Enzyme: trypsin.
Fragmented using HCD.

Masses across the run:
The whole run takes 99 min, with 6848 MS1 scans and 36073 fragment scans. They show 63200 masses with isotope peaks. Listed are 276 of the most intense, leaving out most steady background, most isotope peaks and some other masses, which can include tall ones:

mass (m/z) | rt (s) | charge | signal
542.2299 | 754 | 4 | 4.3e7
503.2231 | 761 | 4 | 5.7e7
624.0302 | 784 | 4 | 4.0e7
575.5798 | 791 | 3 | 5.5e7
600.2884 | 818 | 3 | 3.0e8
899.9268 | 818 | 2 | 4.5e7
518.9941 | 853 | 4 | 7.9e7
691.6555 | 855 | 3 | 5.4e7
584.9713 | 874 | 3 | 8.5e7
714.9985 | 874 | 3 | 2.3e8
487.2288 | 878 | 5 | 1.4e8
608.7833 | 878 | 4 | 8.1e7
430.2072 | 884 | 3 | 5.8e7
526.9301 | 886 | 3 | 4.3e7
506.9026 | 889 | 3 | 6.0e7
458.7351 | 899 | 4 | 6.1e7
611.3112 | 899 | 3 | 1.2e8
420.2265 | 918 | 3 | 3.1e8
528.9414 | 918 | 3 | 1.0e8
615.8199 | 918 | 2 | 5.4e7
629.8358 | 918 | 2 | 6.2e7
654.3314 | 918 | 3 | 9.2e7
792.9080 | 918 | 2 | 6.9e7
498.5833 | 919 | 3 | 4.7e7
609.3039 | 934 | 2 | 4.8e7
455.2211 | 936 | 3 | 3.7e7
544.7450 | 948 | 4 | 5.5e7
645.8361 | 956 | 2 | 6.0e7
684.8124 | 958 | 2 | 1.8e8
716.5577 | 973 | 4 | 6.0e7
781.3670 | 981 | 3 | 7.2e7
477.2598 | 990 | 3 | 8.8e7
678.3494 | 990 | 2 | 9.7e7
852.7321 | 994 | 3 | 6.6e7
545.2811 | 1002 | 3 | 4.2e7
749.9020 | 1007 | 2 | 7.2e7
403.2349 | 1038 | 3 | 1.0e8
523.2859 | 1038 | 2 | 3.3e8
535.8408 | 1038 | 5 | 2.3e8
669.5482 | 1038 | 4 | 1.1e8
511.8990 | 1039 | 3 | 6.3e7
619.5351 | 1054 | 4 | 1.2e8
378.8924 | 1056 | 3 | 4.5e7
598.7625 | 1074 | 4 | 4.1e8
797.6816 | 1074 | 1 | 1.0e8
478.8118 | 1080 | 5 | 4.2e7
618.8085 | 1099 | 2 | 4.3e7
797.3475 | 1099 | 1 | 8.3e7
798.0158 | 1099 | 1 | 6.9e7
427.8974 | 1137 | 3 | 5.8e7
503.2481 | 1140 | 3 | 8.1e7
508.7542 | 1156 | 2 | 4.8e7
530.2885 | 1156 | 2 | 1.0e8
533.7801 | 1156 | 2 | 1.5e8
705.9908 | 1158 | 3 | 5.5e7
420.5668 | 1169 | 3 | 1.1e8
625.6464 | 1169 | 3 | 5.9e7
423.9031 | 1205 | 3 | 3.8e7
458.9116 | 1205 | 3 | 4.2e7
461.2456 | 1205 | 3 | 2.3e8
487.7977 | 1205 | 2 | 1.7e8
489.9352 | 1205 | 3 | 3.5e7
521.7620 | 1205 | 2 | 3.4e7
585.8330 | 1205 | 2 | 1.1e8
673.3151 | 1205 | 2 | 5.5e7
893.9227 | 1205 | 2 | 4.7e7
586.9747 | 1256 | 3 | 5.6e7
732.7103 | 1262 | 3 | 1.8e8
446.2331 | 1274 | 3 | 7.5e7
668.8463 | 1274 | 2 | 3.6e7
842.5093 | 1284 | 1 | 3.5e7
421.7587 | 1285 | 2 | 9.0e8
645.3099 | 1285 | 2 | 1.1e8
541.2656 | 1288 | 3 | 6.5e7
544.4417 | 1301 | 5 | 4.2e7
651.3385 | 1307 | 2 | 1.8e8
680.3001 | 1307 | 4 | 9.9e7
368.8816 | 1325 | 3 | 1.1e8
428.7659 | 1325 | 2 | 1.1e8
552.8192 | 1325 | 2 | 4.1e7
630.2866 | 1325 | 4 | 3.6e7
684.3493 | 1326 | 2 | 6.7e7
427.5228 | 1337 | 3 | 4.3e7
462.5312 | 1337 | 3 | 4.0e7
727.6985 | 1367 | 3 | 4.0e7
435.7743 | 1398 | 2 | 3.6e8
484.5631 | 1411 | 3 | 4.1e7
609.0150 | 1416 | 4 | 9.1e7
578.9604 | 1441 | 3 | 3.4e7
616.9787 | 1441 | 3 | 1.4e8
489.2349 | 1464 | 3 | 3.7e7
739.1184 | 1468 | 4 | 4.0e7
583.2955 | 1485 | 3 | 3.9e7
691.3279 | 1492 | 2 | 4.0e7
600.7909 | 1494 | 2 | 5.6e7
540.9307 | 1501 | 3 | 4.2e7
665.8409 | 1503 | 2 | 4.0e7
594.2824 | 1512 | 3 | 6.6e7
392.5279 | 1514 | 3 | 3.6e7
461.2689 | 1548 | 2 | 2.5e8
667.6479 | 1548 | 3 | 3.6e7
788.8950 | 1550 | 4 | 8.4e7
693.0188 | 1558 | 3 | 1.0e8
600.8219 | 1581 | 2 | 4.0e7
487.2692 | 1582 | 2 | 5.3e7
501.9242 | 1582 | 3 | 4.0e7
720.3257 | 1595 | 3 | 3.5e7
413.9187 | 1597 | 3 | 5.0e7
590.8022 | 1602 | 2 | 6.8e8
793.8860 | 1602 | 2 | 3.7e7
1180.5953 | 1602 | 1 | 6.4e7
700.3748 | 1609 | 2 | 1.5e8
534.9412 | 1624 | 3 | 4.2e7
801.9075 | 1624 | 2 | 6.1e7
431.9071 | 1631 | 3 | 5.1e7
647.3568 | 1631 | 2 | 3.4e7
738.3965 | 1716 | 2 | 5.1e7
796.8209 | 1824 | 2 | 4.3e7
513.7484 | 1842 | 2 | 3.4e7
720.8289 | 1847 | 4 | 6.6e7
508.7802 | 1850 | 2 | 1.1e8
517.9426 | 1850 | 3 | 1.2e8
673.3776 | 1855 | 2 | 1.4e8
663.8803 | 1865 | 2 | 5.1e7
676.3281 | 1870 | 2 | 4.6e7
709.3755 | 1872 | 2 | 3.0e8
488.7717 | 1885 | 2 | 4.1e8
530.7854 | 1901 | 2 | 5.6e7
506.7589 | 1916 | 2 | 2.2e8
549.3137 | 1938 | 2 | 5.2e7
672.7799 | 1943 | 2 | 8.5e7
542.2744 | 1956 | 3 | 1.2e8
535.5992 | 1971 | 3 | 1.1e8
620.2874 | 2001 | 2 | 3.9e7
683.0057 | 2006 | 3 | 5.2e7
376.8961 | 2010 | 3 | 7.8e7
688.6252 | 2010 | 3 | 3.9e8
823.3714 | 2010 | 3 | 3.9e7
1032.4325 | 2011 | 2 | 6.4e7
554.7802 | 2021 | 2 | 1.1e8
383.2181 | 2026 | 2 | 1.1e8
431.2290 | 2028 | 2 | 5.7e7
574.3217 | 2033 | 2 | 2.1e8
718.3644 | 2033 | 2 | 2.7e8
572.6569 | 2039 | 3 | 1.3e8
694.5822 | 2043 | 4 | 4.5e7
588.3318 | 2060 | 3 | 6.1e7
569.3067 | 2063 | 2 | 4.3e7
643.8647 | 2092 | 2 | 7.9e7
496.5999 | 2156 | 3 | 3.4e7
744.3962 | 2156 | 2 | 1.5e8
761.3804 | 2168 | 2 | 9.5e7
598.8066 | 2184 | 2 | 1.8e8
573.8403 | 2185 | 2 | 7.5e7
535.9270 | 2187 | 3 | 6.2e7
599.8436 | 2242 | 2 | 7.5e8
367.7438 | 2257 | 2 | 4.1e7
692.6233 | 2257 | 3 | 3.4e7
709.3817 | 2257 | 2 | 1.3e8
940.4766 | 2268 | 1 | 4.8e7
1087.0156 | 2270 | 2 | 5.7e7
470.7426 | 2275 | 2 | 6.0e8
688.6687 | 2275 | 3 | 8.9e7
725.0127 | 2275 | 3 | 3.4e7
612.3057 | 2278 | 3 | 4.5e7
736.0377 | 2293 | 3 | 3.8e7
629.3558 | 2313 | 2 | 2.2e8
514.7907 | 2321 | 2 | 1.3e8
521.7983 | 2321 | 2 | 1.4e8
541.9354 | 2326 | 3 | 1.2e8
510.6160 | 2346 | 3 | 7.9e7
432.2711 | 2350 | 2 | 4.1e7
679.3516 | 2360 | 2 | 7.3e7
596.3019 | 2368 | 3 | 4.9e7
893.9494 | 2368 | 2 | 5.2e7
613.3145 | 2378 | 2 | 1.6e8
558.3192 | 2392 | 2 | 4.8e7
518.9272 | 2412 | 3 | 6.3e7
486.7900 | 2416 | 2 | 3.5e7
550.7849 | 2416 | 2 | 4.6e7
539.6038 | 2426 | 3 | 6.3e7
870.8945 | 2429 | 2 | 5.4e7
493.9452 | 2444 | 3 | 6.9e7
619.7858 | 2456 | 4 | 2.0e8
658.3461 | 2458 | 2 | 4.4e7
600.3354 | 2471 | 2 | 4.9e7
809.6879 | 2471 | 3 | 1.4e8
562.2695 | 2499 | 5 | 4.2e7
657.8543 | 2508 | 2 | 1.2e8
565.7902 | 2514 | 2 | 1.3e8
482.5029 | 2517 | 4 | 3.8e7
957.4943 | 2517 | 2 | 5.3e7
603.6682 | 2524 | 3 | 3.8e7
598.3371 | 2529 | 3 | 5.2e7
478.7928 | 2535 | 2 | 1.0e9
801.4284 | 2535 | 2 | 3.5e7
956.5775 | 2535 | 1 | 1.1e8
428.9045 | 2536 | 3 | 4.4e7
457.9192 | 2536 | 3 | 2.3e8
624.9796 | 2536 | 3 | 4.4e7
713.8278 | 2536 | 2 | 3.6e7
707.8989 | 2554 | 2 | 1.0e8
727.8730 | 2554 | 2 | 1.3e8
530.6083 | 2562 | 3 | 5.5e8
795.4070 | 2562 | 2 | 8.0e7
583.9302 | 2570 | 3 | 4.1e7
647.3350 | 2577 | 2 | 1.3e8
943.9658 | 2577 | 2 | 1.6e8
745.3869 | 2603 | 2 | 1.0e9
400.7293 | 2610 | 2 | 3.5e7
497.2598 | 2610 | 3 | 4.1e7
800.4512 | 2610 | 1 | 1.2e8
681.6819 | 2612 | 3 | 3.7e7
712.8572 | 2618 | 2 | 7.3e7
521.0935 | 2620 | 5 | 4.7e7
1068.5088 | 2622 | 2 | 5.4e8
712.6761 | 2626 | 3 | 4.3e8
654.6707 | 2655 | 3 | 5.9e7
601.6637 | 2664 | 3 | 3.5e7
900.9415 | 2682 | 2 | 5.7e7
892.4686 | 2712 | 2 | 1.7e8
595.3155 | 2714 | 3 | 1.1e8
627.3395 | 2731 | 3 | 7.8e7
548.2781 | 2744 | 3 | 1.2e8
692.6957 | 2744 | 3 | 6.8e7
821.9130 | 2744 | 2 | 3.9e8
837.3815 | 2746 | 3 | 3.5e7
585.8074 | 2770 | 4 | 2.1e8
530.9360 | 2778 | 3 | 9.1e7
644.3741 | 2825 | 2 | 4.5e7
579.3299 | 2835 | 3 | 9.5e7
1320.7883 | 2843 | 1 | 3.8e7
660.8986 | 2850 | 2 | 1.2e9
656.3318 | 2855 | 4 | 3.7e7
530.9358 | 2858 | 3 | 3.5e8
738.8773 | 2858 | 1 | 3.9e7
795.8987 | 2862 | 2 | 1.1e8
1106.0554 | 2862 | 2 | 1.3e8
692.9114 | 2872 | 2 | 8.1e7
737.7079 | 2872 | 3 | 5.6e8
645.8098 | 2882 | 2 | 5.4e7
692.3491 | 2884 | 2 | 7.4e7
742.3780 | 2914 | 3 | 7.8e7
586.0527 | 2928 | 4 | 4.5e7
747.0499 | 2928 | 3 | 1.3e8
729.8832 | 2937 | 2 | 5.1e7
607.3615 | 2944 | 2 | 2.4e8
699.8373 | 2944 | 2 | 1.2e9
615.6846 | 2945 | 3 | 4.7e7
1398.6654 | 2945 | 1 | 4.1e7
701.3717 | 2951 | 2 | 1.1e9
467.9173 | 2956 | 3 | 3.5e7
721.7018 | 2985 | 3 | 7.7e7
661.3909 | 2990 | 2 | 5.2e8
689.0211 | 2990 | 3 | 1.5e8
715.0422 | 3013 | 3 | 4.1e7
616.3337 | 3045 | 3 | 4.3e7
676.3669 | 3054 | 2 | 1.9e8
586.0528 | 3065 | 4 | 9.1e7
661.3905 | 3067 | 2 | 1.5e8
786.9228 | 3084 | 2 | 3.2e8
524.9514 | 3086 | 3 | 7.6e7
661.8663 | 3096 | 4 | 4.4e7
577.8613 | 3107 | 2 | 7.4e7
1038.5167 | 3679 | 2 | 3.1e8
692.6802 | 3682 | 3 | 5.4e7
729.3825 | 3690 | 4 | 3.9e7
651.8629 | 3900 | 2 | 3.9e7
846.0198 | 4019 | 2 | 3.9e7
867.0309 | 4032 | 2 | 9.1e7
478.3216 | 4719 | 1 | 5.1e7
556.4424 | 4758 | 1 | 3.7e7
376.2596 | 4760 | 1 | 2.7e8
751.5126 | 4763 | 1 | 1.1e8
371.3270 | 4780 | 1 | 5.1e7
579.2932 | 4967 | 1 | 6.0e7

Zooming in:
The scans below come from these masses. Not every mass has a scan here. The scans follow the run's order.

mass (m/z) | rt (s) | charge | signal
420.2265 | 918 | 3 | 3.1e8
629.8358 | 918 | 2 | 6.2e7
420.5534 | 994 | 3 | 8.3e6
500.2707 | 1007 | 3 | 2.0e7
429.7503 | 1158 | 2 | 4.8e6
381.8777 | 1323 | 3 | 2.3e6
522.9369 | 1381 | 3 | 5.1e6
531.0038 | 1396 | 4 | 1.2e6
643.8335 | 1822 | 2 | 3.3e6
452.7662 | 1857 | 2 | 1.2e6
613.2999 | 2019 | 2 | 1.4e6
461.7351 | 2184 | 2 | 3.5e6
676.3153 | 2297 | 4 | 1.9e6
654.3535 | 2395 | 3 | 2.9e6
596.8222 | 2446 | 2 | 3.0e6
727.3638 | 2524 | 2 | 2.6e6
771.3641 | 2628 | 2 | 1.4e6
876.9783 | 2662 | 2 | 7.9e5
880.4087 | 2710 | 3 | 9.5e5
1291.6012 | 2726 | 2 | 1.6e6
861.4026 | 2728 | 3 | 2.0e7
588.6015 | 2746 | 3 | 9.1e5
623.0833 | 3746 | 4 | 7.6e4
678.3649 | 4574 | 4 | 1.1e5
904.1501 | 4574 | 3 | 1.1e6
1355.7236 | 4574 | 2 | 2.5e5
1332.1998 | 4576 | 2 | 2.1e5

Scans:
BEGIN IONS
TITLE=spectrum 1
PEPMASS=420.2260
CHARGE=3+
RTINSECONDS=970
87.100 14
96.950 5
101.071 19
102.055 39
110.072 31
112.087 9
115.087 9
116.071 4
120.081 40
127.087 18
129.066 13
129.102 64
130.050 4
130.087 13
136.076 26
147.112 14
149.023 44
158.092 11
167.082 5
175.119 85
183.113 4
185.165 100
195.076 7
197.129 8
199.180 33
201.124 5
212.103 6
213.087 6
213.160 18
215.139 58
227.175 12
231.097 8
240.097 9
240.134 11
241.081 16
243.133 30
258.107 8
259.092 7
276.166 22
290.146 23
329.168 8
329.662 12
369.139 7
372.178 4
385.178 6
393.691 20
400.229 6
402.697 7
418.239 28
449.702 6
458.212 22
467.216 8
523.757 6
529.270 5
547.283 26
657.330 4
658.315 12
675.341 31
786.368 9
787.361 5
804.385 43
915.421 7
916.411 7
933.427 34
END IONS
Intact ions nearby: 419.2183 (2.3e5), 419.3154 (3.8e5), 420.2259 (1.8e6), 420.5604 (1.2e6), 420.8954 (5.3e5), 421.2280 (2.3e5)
Best match: VLLEEQEKDR (0.99)
Peaks accounted for:
* 185.165 = a2
* 175.119 = y1
* 215.139 = internal-LE-CO
* 804.385 = y6
* 102.055 = imm. E
* 933.427 = y7
* 199.180 = internal-LL-CO
* 675.341 = y5
* 243.133 = internal-LE
* 418.239 = y3
* 547.283 = y4
* 290.146 = y2
* 458.212 = y7-H2O++
* 393.691 = y6-H2O++
* 101.071 = imm. Q
* 213.160 = b2
* 241.081 = internal-EE-H2O
* 227.175 = internal-LL
* 329.662 = y5-NH3++
* 658.315 = y5-NH3
* 158.092 = y1-NH3
* 786.368 = y6-H2O
* 112.087 = imm. R-NH3
* 240.097 = internal-EQ-H2O
* 467.216 = y7++
* 231.097 = internal-EE-CO
* 258.107 = internal-EQ
* 329.168 = y5-H2O++
* 259.092 = internal-EE
* 915.421 = y7-H2O
* 402.697 = y6++
* 523.757 = y8++
* 400.229 = y3-H2O
* 787.361 = y6-NH3
* 529.270 = y4-H2O
* 372.178 = internal-LEE
* 657.330 = y5-H2O

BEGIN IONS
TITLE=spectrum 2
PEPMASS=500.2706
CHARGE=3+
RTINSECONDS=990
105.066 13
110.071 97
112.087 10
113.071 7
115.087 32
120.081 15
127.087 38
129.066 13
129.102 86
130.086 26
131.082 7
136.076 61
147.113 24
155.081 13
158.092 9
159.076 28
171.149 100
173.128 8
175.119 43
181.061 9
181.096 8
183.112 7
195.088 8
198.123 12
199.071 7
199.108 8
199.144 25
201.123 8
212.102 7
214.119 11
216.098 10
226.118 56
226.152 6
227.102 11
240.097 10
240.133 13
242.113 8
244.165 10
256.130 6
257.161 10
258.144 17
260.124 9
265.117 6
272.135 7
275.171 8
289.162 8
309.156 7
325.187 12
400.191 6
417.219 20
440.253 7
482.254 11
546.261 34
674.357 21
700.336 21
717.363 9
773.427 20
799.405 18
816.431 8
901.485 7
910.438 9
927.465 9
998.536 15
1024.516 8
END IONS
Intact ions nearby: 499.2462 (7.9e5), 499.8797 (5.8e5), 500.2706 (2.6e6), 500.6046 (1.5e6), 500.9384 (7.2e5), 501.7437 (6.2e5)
Best match: unassigned

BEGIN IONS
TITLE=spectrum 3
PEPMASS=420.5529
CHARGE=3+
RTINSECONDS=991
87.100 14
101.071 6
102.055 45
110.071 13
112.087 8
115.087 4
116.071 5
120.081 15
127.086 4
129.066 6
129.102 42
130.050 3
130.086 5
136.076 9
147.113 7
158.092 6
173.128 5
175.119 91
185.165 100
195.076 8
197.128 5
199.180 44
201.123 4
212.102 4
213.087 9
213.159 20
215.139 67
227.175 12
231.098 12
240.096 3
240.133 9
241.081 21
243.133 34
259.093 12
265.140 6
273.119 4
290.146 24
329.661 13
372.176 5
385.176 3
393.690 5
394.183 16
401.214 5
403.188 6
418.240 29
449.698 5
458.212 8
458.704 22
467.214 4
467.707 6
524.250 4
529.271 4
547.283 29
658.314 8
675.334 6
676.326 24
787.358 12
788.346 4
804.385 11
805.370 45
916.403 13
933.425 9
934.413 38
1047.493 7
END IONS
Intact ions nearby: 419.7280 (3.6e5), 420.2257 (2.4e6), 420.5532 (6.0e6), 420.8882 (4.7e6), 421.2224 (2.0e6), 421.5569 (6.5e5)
Relative to scan 1, this peptide measures about 0.98 Da heavier. Recurring here: that scan's b2, y1, y2, y3 and y4. Shifted by that mass, divided by the ion's charge: scan 1's y5 to 676.326, y6 to 805.370, y6++ to 403.188, y7 to 934.413, y7++ to 467.707.
Best match: VLLEEQ[+0.9840]EKDR (0.99)
Peaks accounted for:
* 185.165 = a2
* 175.119 = y1
* 215.139 = internal-LE-CO
* 805.370 = y6
* 102.055 = imm. E
* 199.180 = internal-LL-CO
* 934.413 = y7
* 243.133 = internal-LE
* 547.283 = y4
* 418.240 = y3
* 290.146 = y2
* 676.326 = y5
* 458.704 = y7-H2O++
* 241.081 = internal-EE-H2O
* 213.159 = b2
* 394.183 = y6-H2O++
* 916.403 = y7-H2O
* 329.661 = y5-H2O++
* 259.093 = internal-EE
* 227.175 = internal-LL
* 231.098 = internal-EE-CO
* 787.358 = y6-H2O
* 112.087 = imm. R-NH3
* 658.314 = y5-H2O
* 1047.493 = y8
* 158.092 = y1-NH3
* 265.140 = y4-H2O++
* 403.188 = y6++
* 467.707 = y7++
* 401.214 = y3-NH3
* 372.176 = internal-LEE
* 524.250 = y8++
* 273.119 = y2-NH3
* 529.271 = y4-H2O
* 788.346 = y6-NH3

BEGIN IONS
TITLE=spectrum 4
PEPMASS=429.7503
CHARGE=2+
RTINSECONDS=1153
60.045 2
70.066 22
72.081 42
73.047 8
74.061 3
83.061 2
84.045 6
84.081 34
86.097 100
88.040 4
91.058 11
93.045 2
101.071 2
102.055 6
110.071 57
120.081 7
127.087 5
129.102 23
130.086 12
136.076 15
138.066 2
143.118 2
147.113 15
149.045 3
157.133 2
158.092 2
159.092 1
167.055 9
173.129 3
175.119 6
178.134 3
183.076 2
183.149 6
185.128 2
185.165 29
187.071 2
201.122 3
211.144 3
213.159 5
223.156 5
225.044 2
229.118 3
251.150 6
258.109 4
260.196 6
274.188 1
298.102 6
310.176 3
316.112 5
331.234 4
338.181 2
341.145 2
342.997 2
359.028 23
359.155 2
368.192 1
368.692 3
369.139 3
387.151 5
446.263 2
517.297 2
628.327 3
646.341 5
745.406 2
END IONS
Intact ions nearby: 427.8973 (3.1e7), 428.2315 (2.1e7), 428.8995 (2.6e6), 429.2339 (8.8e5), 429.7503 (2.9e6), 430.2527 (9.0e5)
Best match: LVEADALK (0.99)
Peaks accounted for:
* 86.097 = imm. L/I
* 72.081 = imm. V
* 84.081 = imm. K-NH3
* 185.165 = a2
* 129.102 = y1-H2O
* 147.113 = y1
* 130.086 = y1-NH3
* 84.045 = imm. E-H2O
* 102.055 = imm. E
* 298.102 = internal-EAD-H2O
* 260.196 = y2
* 646.341 = y6
* 213.159 = b2
* 387.151 = internal-EADA
* 316.112 = internal-EAD
* 331.234 = y3
* 258.109 = internal-ADA
* 88.040 = imm. D
* 201.122 = internal-VE-CO
* 628.327 = y6-H2O
* 229.118 = internal-VE
* 517.297 = y5
* 446.263 = y4
* 187.071 = internal-AD
* 157.133 = internal-AL-CO
* 185.128 = internal-AL
* 745.406 = y7

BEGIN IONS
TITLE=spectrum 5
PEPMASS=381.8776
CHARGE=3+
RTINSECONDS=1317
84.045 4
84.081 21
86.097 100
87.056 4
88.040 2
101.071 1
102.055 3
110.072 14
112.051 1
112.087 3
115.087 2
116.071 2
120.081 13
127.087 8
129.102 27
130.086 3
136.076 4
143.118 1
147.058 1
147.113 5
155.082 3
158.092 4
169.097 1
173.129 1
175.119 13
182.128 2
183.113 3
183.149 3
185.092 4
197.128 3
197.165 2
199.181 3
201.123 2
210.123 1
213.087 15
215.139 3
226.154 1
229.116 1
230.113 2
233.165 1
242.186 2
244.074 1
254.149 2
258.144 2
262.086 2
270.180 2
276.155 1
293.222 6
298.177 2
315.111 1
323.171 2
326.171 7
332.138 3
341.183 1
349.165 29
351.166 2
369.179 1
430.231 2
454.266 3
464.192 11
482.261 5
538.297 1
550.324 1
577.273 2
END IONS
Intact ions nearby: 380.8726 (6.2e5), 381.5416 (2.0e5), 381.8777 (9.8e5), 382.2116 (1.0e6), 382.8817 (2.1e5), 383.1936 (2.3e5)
Best match: LKPDLIDC[+71.0371]R (0.90)
Peaks accounted for:
* 86.097 = imm. L/I
* 349.165 = y2
* 84.081 = imm. K-NH3
* 213.087 = internal-PD
* 175.119 = y1
* 464.192 = y3
* 326.171 = internal-PDL
* 185.092 = internal-PD-CO
* 158.092 = y1-NH3
* 454.266 = b4
* 332.138 = y2-NH3
* 112.087 = imm. R-NH3
* 88.040 = imm. D
* 242.186 = b2
* 201.123 = internal-DL-CO
* 577.273 = y4
* 341.183 = internal-KPD
* 550.324 = b5-NH3
* 226.154 = internal-KP
* 229.116 = internal-DL

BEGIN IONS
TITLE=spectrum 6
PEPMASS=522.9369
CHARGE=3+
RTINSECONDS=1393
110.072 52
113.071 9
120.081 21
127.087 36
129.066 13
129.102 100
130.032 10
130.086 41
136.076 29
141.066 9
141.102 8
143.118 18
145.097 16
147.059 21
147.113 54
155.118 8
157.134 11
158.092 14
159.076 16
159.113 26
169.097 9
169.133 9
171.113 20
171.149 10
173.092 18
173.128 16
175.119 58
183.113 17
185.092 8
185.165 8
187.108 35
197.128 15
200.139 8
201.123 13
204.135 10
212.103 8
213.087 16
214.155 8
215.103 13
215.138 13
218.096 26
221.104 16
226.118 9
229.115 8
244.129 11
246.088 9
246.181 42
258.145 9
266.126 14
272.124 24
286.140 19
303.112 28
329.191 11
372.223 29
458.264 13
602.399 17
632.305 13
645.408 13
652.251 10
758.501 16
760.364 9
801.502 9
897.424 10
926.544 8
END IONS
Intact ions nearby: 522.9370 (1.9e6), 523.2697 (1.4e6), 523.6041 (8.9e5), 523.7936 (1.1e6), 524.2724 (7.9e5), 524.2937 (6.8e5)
Best match: LGDVVSVHQC[+71.0371]PDVK (0.90)
Peaks accounted for:
* 129.102 = y1-H2O
* 147.113 = y1
* 110.072 = imm. H
* 246.181 = y2
* 130.086 = y1-NH3
* 272.124 = internal-GDV
* 171.113 = b2
* 286.140 = b3
* 143.118 = a2
* 458.264 = y4
* 632.305 = y5
* 897.424 = y7
* 760.364 = y6
* 258.145 = a3

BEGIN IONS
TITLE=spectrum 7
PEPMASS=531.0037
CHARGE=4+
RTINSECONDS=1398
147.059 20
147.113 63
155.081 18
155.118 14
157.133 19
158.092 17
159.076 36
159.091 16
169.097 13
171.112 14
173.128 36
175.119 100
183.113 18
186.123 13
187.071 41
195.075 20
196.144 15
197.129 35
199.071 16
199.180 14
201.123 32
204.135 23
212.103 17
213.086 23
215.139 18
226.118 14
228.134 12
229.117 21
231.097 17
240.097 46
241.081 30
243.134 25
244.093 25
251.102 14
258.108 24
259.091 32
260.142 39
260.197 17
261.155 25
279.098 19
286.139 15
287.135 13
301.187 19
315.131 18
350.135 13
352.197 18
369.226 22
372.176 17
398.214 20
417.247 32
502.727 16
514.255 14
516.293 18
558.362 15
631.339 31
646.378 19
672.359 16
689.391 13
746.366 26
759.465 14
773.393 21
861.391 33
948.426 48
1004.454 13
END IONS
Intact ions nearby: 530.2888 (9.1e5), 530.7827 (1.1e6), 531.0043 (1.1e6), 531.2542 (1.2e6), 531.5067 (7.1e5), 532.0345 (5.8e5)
Best match: AALDAGAYDAVVC[+71.0371]SHHAHGGK (0.35)
Peaks accounted for:
* 147.113 = y1
* 261.155 = y3
* 204.135 = y2
* 398.214 = y4
* 502.727 = y9++
* 186.123 = y2-H2O
* 1004.454 = y9

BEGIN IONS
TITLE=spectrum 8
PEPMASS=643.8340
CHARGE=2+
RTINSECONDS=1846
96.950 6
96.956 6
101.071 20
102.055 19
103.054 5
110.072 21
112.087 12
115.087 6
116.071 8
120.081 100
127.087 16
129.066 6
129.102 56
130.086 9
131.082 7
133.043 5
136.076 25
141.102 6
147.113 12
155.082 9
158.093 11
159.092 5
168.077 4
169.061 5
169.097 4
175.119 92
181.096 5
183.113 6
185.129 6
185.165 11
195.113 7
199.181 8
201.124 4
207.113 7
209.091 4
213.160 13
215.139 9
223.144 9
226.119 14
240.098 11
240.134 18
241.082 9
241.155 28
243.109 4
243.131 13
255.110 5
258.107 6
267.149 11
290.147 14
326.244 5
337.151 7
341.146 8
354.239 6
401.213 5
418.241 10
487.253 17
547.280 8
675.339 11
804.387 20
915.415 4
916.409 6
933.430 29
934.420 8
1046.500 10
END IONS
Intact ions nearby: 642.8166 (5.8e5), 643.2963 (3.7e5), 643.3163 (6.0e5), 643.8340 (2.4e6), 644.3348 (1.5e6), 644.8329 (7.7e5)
Against scan 1, the neutral mass is about 28.00 Da heavier. Shared peaks include that scan's y1, y2, y3, y4, y5, y6 and y7. Shifted by that mass: scan 1's b2 to 241.155.
Best match: [+27.9949]-VLLEEQEKDR (0.85)
Peaks accounted for:
* 175.119 = y1
* 933.430 = y7
* 241.155 = b2
* 804.387 = y6
* 101.071 = imm. Q
* 102.055 = imm. E
* 290.147 = y2
* 213.160 = a2
* 112.087 = imm. R-NH3
* 158.093 = y1-NH3
* 675.339 = y5
* 1046.500 = y8
* 418.241 = y3
* 223.144 = b2-H2O
* 547.280 = y4
* 354.239 = b3
* 916.409 = y7-NH3
* 401.213 = y3-NH3
* 326.244 = a3
* 915.415 = y7-H2O

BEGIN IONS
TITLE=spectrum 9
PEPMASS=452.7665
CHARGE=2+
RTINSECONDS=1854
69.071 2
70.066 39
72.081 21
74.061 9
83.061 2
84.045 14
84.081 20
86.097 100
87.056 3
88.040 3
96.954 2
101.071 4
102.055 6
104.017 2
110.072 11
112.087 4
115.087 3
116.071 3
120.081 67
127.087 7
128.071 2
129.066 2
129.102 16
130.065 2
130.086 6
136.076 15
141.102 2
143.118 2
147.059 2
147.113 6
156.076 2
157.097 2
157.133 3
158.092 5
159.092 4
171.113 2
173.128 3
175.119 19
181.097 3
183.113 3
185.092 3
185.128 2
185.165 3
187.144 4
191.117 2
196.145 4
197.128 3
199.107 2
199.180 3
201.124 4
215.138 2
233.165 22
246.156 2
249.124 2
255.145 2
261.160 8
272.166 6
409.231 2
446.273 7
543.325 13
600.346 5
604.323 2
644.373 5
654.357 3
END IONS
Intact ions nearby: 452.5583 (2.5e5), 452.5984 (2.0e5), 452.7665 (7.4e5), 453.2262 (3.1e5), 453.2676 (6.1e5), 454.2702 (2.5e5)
Best match: LFTPSLAR (0.98)
Peaks accounted for:
* 86.097 = imm. L/I
* 120.081 = imm. F
* 70.066 = imm. P
* 233.165 = a2
* 175.119 = y1
* 543.325 = y5
* 74.061 = imm. T
* 261.160 = b2
* 446.273 = y4
* 272.166 = y5++
* 644.373 = y6
* 158.092 = y1-NH3
* 201.124 = internal-SL
* 112.087 = imm. R-NH3
* 185.092 = internal-PS
* 157.133 = internal-LA-CO
* 183.113 = internal-SL-H2O
* 173.128 = internal-SL-CO
* 181.097 = internal-TP-H2O
* 246.156 = y2
* 171.113 = internal-TP-CO
* 199.107 = internal-TP
* 249.124 = internal-FT
* 157.097 = internal-PS-CO
* 185.128 = internal-LA

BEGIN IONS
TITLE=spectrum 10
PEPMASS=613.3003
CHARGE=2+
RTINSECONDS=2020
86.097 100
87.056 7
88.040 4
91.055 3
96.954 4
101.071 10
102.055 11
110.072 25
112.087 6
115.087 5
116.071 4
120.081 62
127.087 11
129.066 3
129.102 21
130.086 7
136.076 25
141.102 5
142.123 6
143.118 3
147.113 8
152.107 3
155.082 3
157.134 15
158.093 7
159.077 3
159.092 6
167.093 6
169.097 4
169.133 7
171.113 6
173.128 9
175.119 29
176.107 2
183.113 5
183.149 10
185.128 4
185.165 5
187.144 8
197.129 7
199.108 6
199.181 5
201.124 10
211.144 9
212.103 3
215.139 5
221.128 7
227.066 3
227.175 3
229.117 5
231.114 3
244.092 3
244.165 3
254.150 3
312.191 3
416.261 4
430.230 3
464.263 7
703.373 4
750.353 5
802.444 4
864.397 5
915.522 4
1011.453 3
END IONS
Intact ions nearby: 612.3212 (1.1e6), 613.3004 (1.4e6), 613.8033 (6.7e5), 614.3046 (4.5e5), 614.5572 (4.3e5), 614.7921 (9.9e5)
Best match: LTFNGNDAAFR (0.99)
Peaks accounted for:
* 86.097 = imm. L/I
* 120.081 = imm. F
* 175.119 = y1
* 187.144 = a2
* 87.056 = imm. N
* 158.093 = y1-NH3
* 464.263 = y4
* 197.129 = b2-H2O
* 112.087 = imm. R-NH3
* 750.353 = y7
* 215.139 = b2
* 864.397 = y8
* 88.040 = imm. D

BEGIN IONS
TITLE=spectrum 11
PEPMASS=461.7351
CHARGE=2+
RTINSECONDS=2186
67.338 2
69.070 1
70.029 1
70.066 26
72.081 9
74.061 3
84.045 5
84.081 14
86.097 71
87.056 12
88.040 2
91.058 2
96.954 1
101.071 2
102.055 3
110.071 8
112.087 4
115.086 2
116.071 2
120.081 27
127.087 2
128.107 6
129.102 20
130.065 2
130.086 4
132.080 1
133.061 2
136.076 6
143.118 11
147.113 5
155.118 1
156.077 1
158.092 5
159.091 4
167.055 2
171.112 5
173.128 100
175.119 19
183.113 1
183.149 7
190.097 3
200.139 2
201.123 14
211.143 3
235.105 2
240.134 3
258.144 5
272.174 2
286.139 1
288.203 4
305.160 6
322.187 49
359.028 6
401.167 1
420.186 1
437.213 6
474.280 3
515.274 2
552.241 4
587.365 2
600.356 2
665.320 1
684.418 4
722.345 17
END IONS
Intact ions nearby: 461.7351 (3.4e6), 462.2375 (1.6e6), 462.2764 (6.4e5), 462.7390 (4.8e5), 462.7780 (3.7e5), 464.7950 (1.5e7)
Best match: SLGIDDFR (0.99)
Peaks accounted for:
* 173.128 = a2
* 86.097 = imm. L/I
* 322.187 = y2
* 120.081 = imm. F
* 175.119 = y1
* 722.345 = y6
* 201.123 = b2
* 143.118 = internal-LG-CO
* 437.213 = y3
* 305.160 = y2-NH3
* 171.112 = internal-LG
* 158.092 = y1-NH3
* 258.144 = b3
* 552.241 = y4
* 112.087 = imm. R-NH3
* 240.134 = b3-H2O
* 88.040 = imm. D
* 665.320 = y5
* 286.139 = internal-GID
* 401.167 = internal-GIDD
* 420.186 = y3-NH3
* 183.113 = b2-H2O

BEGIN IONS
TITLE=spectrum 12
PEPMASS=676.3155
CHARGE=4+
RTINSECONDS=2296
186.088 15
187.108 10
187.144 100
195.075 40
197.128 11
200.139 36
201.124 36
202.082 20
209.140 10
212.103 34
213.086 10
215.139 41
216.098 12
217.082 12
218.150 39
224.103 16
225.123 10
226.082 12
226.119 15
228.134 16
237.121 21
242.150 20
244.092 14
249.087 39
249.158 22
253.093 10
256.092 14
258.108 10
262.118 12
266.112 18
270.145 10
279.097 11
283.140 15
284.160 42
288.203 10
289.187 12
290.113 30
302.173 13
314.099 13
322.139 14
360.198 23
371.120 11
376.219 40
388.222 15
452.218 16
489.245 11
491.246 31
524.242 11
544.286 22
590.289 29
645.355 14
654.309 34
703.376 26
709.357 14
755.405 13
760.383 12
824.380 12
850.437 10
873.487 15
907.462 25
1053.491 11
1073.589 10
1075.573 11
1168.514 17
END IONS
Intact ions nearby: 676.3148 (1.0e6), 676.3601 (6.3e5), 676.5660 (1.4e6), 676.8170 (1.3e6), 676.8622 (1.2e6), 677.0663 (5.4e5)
Best match: NPATYLDHGETVHVDGDNLYDSAAK (0.90)
Peaks accounted for:
* 195.075 = b2-NH3
* 376.219 = y4
* 218.150 = y2
* 200.139 = y2-H2O
* 201.124 = y2-NH3
* 654.309 = y6
* 212.103 = b2
* 491.246 = y5
* 237.121 = y5-H2O++
* 266.112 = b3-NH3
* 1168.514 = y11
* 283.140 = b3
* 289.187 = y3
* 1053.491 = y10
* 270.145 = internal-PAT

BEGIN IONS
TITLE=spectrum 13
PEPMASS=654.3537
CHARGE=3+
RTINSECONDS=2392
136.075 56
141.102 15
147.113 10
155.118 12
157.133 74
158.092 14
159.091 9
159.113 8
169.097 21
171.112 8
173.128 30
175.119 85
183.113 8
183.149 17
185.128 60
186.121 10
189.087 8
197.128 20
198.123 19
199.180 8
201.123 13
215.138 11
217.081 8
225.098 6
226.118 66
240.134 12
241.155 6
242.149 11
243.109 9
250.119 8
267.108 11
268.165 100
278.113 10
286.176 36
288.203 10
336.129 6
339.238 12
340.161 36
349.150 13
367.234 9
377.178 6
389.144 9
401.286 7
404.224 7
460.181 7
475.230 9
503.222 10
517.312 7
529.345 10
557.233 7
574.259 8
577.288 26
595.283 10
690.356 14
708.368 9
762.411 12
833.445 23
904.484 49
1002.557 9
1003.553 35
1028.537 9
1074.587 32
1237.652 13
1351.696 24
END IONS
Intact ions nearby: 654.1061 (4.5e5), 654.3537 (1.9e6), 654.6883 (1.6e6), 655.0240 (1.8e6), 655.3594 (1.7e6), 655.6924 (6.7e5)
Best match: ALTVPQNYAVAAK[+57.0215]SLSDR (0.90)
Peaks accounted for:
* 268.165 = b3-H2O
* 175.119 = y1
* 157.133 = a2
* 226.118 = internal-PQ
* 185.128 = b2
* 136.075 = imm. Y
* 904.484 = y8
* 340.161 = internal-PQN
* 286.176 = b3
* 1003.553 = y9
* 1074.587 = y10
* 173.128 = internal-TV-CO
* 577.288 = y5
* 1351.696 = y12
* 833.445 = y7
* 197.128 = internal-VP
* 198.123 = internal-PQ-CO
* 158.092 = y1-NH3
* 1237.652 = y11
* 349.150 = internal-NYA
* 201.123 = internal-TV
* 762.411 = y6
* 242.149 = internal-AVA
* 215.138 = internal-LT
* 503.222 = internal-PQNY
* 278.113 = internal-NY
* 367.234 = b4-H2O
* 243.109 = internal-QN
* 250.119 = internal-NY-CO
* 183.113 = internal-TV-H2O
* 171.112 = internal-AV
* 574.259 = internal-PQNYA
* 377.178 = y3

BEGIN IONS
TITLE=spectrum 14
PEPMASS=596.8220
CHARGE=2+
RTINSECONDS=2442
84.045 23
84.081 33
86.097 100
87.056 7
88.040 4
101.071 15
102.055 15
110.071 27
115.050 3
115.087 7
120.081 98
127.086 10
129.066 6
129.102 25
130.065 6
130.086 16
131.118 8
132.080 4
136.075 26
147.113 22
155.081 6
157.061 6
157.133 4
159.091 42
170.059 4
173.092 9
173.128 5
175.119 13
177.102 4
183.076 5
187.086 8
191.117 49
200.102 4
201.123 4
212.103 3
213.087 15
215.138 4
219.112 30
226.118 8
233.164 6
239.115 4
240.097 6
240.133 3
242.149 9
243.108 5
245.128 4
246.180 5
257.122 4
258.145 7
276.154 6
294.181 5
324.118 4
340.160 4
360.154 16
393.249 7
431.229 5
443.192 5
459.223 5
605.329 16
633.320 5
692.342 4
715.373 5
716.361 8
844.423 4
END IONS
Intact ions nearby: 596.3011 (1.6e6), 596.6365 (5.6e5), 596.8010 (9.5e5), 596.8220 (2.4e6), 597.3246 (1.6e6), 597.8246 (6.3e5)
Best match: AFLQQPDFVK (0.99)
Peaks accounted for:
* 86.097 = imm. L/I
* 120.081 = imm. F
* 191.117 = a2
* 84.081 = imm. K-NH3
* 219.112 = b2
* 129.102 = y1-H2O
* 84.045 = imm. Q-NH3
* 147.113 = y1
* 360.154 = internal-PDF
* 130.086 = y1-NH3
* 605.329 = y5
* 213.087 = internal-PD
* 101.071 = imm. Q
* 242.149 = internal-LQ
* 716.361 = y6-NH3
* 226.118 = internal-QP
* 393.249 = y3
* 246.180 = y2
* 715.373 = y6-H2O
* 431.229 = y7++
* 459.223 = internal-PDFV
* 844.423 = y7-NH3
* 257.122 = internal-QQ
* 88.040 = imm. D

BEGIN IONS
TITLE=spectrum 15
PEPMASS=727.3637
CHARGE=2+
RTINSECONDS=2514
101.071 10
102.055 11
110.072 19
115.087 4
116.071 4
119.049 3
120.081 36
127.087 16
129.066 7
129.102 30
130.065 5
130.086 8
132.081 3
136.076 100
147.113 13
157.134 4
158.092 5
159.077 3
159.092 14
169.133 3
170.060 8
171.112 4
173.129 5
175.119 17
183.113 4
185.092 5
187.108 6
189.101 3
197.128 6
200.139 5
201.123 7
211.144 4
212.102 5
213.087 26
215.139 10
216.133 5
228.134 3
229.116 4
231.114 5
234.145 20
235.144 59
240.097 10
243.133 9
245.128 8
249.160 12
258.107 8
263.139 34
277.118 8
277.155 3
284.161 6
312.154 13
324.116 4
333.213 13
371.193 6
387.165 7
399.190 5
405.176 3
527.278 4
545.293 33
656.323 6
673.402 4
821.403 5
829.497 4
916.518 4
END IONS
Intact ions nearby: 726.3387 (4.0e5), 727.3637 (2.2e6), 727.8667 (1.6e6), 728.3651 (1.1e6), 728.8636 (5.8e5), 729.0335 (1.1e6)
Best match: VYIEQFEPDVSK (0.99)
Peaks accounted for:
* 136.076 = imm. Y
* 235.144 = a2
* 120.081 = imm. F
* 263.139 = b2
* 545.293 = y5
* 129.102 = y1-H2O
* 213.087 = internal-PD
* 234.145 = y2
* 312.154 = internal-PDV
* 147.113 = y1
* 333.213 = y3
* 249.160 = internal-YI-CO
* 102.055 = imm. E
* 215.139 = internal-IE-CO
* 101.071 = imm. Q
* 240.097 = internal-EQ-H2O
* 243.133 = internal-IE
* 245.128 = b2-H2O
* 258.107 = internal-EQ
* 130.086 = y1-NH3
* 277.118 = internal-FE
* 387.165 = internal-EQF-H2O
* 187.108 = internal-VS
* 371.193 = internal-IEQ
* 656.323 = y6-H2O
* 185.092 = internal-PD-CO
* 216.133 = y2-H2O
* 399.190 = internal-PDVS
* 821.403 = y7
* 527.278 = y5-H2O
* 405.176 = internal-EQF
* 277.155 = internal-YI

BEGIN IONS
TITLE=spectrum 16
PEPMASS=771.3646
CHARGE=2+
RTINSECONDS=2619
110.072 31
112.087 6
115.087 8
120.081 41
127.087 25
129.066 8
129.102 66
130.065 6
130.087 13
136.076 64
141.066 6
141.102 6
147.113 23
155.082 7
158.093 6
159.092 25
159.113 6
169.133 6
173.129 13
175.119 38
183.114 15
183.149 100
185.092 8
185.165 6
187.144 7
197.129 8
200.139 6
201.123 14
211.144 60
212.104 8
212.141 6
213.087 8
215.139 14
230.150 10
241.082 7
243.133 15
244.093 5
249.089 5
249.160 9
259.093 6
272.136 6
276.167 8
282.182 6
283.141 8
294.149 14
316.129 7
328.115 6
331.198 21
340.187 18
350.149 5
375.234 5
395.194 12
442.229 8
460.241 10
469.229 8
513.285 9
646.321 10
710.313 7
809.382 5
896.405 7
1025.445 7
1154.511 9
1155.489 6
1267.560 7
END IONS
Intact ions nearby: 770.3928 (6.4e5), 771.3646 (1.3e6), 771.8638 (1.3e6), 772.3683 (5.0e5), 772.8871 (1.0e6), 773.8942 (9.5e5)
Best match: LPLEESYWETM[+15.9949]K (0.60)
Peaks accounted for:
* 183.149 = a2
* 129.102 = y1-H2O
* 136.076 = imm. Y
* 211.144 = b2
* 159.092 = imm. W
* 147.113 = y1
* 331.198 = y3-CH4SO
* 340.187 = internal-PLE
* 294.149 = y2
* 130.087 = y1-NH3
* 395.194 = y3
* 646.321 = y5-CH4SO
* 460.241 = y4-CH4SO
* 230.150 = y2-CH4SO
* 469.229 = internal-PLEE
* 710.313 = y5
* 809.382 = y6-CH4SO

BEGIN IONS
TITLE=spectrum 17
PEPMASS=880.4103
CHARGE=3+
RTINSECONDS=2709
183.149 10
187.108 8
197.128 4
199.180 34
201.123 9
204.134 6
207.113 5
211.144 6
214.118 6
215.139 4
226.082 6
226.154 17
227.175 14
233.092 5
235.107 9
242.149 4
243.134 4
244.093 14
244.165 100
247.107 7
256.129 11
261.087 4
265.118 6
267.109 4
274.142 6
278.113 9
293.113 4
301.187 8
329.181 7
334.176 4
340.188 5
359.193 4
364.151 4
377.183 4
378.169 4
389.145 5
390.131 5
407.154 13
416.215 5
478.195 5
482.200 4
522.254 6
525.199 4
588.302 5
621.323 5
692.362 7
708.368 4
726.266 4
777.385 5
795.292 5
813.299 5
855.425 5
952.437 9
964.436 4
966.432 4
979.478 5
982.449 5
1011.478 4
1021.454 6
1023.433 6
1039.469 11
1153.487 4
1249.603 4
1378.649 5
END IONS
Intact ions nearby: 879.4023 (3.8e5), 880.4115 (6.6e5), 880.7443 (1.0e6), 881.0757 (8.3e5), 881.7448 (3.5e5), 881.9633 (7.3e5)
Best match: IIASEH[+57.0215]EDSPLEYNEYAVYDPK (0.50); else IIASE[+57.0215]HEDSPLEYNEYAVYDPK (0.20)
Too few site-determining ions to place the modification firmly.
Peaks accounted for, taking the likeliest candidate:
* 244.165 = y2
* 199.180 = a2
* 226.154 = y2-H2O
* 227.175 = b2
* 244.093 = internal-NE
* 407.154 = internal-EYN
* 1039.469 = b9
* 183.149 = internal-PL-CO
* 278.113 = internal-YN
* 235.107 = internal-YA
* 952.437 = b8
* 692.362 = y6
* 522.254 = y4
* 265.118 = internal-EY-CO
* 211.144 = internal-PL
* 1021.454 = b9-H2O
* 226.082 = internal-NE-H2O
* 478.195 = internal-NEYA
* 621.323 = y5
* 340.188 = internal-PLE
* 207.113 = internal-YA-CO
* 389.145 = internal-EYN-H2O
* 855.425 = y7
* 1378.649 = b12
* 1011.478 = a9
* 359.193 = y3
* 243.134 = internal-LE
* 334.176 = internal-YAV
* 215.139 = internal-LE-CO
* 1249.603 = b11
* 364.151 = internal-EYA
* 708.368 = b6
* 293.113 = internal-EY
* 966.432 = y16++
* 482.200 = internal-ASEH[+57.0215]

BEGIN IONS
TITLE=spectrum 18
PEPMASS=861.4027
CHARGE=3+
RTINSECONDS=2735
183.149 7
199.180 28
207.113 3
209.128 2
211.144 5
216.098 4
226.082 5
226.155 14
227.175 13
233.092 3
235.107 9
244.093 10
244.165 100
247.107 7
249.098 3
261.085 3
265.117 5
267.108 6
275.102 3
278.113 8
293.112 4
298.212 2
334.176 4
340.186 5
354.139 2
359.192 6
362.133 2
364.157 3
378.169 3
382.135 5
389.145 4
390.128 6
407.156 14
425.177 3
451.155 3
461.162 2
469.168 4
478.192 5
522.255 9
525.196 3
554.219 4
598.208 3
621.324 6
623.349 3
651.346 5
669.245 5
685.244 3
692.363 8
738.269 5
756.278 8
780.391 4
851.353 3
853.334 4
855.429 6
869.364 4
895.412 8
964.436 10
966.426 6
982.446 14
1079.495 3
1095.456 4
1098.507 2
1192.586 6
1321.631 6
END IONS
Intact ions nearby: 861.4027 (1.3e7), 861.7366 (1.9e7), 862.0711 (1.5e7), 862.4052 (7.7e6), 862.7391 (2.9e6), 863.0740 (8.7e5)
Best match: IIASEHEDSPLEYNEYAVYDPK (0.99)
Peaks accounted for:
* 244.165 = y2
* 199.180 = a2
* 982.446 = b9
* 407.156 = internal-EYN
* 226.155 = y2-H2O
* 227.175 = b2
* 244.093 = internal-NE
* 964.436 = b9-H2O
* 522.255 = y4
* 235.107 = internal-YA
* 895.412 = b8
* 278.113 = internal-YN
* 692.363 = y6
* 183.149 = internal-PL-CO
* 267.108 = internal-EH
* 359.192 = y3
* 1321.631 = b12
* 966.426 = y16++
* 855.429 = y7
* 621.324 = y5
* 1192.586 = b11
* 651.346 = b6
* 340.186 = internal-PLE
* 265.117 = internal-EY-CO
* 382.135 = internal-HED
* 211.144 = internal-PL
* 226.082 = internal-NE-H2O
* 478.192 = internal-NEYA
* 334.176 = internal-YAV
* 780.391 = b7
* 389.145 = internal-EYN-H2O
* 216.098 = internal-NE-CO
* 293.112 = internal-EY
* 469.168 = internal-HEDS
* 425.177 = internal-ASEH
* 275.102 = internal-EY-H2O
* 1079.495 = b10
* 623.349 = a6
* 249.098 = internal-EH-H2O
* 207.113 = internal-YA-CO
* 378.169 = internal-VYD
* 354.139 = internal-SEH
* 1098.507 = y9
* 298.212 = b3

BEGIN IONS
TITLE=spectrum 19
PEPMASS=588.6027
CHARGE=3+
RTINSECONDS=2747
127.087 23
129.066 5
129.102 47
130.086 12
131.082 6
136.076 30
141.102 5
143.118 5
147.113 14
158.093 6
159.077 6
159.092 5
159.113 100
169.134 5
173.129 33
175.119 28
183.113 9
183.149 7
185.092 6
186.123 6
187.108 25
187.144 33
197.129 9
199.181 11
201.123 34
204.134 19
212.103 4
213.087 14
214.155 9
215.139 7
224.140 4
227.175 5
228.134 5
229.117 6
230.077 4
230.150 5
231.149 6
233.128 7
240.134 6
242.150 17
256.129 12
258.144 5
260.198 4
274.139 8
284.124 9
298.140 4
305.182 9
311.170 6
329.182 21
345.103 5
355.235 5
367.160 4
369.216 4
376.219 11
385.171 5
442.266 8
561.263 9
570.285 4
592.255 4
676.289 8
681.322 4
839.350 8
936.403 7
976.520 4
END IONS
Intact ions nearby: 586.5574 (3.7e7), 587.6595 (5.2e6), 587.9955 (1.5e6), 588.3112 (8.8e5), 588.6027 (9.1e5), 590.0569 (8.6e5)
Best match: KEEFFFPYDNEE[+14.0157]R (0.35); else KEEFFFPYDNE[+14.0157]ER (0.35)
Too few site-determining ions to place the modification firmly.
Peaks accounted for, taking the likeliest candidate:
* 136.076 = imm. Y
* 175.119 = y1
* 561.263 = y4
* 676.289 = y5
* 839.350 = y6
* 936.403 = y7
* 240.134 = b2-H2O
* 185.092 = b3-H2O++
* 158.093 = y1-NH3
* 230.150 = a2
* 258.144 = b2
* 681.322 = b5

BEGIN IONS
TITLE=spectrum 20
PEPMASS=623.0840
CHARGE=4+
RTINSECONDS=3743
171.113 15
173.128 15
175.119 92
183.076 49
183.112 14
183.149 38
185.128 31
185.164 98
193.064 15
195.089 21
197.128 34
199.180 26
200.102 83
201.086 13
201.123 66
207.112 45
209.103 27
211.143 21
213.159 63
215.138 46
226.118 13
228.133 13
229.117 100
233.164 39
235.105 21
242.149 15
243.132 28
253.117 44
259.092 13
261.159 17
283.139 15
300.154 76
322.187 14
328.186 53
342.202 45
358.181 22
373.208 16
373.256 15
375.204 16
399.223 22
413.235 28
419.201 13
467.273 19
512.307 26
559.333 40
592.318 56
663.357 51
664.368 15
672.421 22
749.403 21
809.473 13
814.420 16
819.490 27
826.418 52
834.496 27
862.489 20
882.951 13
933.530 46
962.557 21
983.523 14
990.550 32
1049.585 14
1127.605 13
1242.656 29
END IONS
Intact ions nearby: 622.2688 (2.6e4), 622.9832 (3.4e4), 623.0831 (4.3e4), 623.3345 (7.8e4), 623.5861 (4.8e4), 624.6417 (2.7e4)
Best match: AQLVEIAHGLENSGHNFIWVVR (0.90)
Peaks accounted for:
* 175.119 = y1
* 200.102 = b2
* 300.154 = internal-GLE
* 183.076 = b2-NH3
* 933.530 = y7
* 342.202 = internal-LVE
* 559.333 = y4
* 819.490 = y6
* 672.421 = y5
* 862.489 = b8
* 467.273 = y7++
* 375.204 = internal-NFI
* 814.420 = y14++
* 373.256 = y3
* 322.187 = internal-IAH
* 1127.605 = y9
* 882.951 = y15++

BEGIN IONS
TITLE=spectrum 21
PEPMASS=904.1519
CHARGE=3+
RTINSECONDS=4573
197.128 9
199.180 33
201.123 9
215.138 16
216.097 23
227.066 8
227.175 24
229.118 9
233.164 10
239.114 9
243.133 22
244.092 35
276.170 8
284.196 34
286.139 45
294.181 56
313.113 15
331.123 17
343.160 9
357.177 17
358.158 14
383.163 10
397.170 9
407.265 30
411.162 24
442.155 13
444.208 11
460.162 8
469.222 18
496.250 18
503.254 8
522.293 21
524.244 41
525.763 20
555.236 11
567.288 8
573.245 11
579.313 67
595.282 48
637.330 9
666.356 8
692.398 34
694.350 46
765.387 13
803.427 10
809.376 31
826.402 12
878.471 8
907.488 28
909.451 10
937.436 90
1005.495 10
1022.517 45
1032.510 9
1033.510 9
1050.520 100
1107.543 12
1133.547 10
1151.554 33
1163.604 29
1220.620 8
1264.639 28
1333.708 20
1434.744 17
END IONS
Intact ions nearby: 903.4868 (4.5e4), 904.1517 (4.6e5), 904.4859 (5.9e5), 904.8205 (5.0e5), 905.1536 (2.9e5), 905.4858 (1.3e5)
Best match: GDTHLAVDQLILGILEDSQIGDLFK (0.99)
Peaks accounted for:
* 1050.520 = b10
* 937.436 = b9
* 579.313 = y5
* 294.181 = y2
* 595.282 = b6
* 694.350 = b7
* 1022.517 = y9
* 286.139 = internal-AVD
* 524.244 = b5
* 244.092 = internal-DQ
* 692.398 = y6
* 284.196 = internal-LAV
* 1151.554 = y10
* 199.180 = internal-LI-CO
* 809.376 = b8
* 407.265 = y3
* 1163.604 = b11
* 907.488 = y8
* 1264.639 = y11
* 411.162 = b4
* 227.175 = internal-LI
* 216.097 = internal-SQ
* 243.133 = internal-LE
* 522.293 = y4
* 525.763 = b10++
* 1333.708 = b13
* 496.250 = a5
* 469.222 = b9++
* 331.123 = internal-DSQ
* 1434.744 = y13
* 357.177 = internal-DQL
* 215.138 = internal-LE-CO
* 313.113 = internal-DSQ-H2O
* 358.158 = internal-LED
* 444.208 = internal-DSQI
* 1005.495 = y9-NH3
* 1133.547 = y10-H2O
* 803.427 = y7-NH3
* 1033.510 = b10-H2O isotope
* 239.114 = internal-TH
* 343.160 = internal-VDQ
* 1032.510 = b10-H2O
* 201.123 = internal-DL-CO
* 229.118 = internal-DL
* 276.170 = y2-H2O
* 666.356 = a7
* 567.288 = a6

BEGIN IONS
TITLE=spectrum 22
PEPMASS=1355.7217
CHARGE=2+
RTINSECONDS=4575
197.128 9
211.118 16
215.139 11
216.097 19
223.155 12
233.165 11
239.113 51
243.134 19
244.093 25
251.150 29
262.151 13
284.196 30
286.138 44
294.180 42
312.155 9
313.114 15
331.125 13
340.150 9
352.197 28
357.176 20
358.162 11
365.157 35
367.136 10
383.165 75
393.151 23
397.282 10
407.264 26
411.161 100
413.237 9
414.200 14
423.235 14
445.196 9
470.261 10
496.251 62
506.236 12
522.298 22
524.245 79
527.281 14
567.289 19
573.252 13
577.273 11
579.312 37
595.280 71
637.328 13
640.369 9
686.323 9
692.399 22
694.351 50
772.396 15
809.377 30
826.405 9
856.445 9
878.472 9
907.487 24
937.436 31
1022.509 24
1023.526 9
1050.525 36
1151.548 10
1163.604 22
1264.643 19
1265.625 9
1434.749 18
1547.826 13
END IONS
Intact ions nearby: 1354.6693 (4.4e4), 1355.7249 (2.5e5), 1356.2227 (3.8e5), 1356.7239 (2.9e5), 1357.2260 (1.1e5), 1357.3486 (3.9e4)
The same neutral mass as scan 21, at another charge and at about the same time. The peaks in common include that scan's y4, y5, y6, y8, y9, y10, y11 and y13.
Best match: GDTHLAVDQLILGILEDSQIGDLFK (0.99)
Peaks accounted for:
* 411.161 = b4
* 524.245 = b5
* 383.165 = a4
* 595.280 = b6
* 496.251 = a5
* 239.113 = internal-TH
* 694.351 = b7
* 286.138 = internal-AVD
* 294.180 = y2
* 579.312 = y5
* 1050.525 = b10
* 937.436 = b9
* 284.196 = internal-LAV
* 809.377 = b8
* 251.150 = internal-HL
* 352.197 = internal-THL
* 407.264 = y3
* 244.093 = internal-DQ
* 1022.509 = y9
* 907.487 = y8
* 393.151 = b4-H2O
* 1163.604 = b11
* 692.399 = y6
* 522.298 = y4
* 357.176 = internal-DQL
* 1264.643 = y11
* 567.289 = a6
* 216.097 = internal-SQ
* 243.134 = internal-LE
* 1434.749 = y13
* 211.118 = internal-TH-CO
* 313.114 = internal-DSQ-H2O
* 423.235 = internal-THLA
* 414.200 = internal-AVDQ
* 331.125 = internal-DSQ
* 1547.826 = y14
* 506.236 = b5-H2O
* 223.155 = internal-HL-CO
* 577.273 = b6-H2O
* 358.162 = internal-LED
* 215.139 = internal-LE-CO
* 470.261 = internal-DQLI
* 1151.548 = y10
* 397.282 = internal-LILG
* 340.150 = internal-LED-H2O
* 413.237 = internal-GILE

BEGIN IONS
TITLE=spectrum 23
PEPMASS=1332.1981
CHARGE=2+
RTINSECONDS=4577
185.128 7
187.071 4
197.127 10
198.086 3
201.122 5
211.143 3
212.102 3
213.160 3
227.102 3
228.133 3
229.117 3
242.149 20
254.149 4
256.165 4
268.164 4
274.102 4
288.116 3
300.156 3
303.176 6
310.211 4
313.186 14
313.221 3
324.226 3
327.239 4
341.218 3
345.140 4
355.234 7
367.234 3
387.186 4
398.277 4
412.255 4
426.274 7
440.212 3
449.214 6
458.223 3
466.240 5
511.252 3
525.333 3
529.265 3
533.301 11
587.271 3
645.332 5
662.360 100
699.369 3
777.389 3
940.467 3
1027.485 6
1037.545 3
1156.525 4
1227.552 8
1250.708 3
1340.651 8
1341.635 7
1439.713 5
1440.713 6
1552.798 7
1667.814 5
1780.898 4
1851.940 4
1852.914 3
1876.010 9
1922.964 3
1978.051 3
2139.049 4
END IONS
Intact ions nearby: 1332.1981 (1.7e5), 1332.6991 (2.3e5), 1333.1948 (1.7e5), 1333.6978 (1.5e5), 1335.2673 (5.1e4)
Best match: GIALAVTDAALDLVLAESYDPVYGAR (0.99)
Peaks accounted for:
* 662.360 = y6
* 242.149 = b3
* 197.127 = internal-PV
* 1340.651 = y12
* 1227.552 = y11
* 1552.798 = y14
* 426.274 = b5
* 185.128 = internal-IA
* 355.234 = b4
* 1027.485 = y9
* 449.214 = y4-NH3
* 1440.713 = y13 isotope
* 303.176 = y3
* 1667.814 = y15
* 466.240 = y4
* 645.332 = y6-NH3
* 201.122 = internal-VT
* 1439.713 = y13
* 1851.940 = y17
* 1156.525 = y10
* 387.186 = internal-AVTD
* 1780.898 = y16
* 398.277 = a5
* 327.239 = a4
* 256.165 = internal-ALA
* 2139.049 = y20
* 187.071 = internal-DA
* 777.389 = y7
* 213.160 = internal-LV
* 300.156 = internal-ALD
* 1922.964 = y18
* 229.117 = internal-LD
* 525.333 = b6
* 288.116 = internal-TDA
* 940.467 = y8

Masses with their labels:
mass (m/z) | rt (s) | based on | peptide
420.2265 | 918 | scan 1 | VLLEEQEKDR
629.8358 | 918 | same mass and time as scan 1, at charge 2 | VLLEEQEKDR
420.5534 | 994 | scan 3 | VLLEEQ[+0.9840]EKDR
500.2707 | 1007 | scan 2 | no label
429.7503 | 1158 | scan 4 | LVEADALK
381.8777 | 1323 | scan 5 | LKPDLIDC[+71.0371]R
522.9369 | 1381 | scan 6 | LGDVVSVHQC[+71.0371]PDVK
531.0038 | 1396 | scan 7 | AALDAGAYDAVVC[+71.0371]SHHAHGGK (only a guess)
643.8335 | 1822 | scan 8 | [+27.9949]-VLLEEQEKDR
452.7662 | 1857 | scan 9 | LFTPSLAR
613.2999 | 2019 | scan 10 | LTFNGNDAAFR
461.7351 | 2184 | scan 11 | SLGIDDFR
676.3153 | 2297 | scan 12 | NPATYLDHGETVHVDGDNLYDSAAK
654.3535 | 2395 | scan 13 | ALTVPQNYAVAAK[+57.0215]SLSDR
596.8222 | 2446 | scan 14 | AFLQQPDFVK
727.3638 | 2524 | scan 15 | VYIEQFEPDVSK
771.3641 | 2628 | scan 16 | LPLEESYWETM[+15.9949]K (uncertain)
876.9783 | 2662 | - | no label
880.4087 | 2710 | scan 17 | IIASEH[+57.0215]EDSPLEYNEYAVYDPK (uncertain)
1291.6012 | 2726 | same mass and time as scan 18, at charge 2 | IIASEHEDSPLEYNEYAVYDPK
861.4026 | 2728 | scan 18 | IIASEHEDSPLEYNEYAVYDPK
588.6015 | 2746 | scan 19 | KEEFFFPYDNEE[+14.0157]R (only a guess)
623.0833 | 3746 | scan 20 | AQLVEIAHGLENSGHNFIWVVR
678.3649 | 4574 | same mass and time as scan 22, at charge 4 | GDTHLAVDQLILGILEDSQIGDLFK
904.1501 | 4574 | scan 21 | GDTHLAVDQLILGILEDSQIGDLFK
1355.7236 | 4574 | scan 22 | GDTHLAVDQLILGILEDSQIGDLFK
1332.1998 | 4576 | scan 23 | GIALAVTDAALDLVLAESYDPVYGAR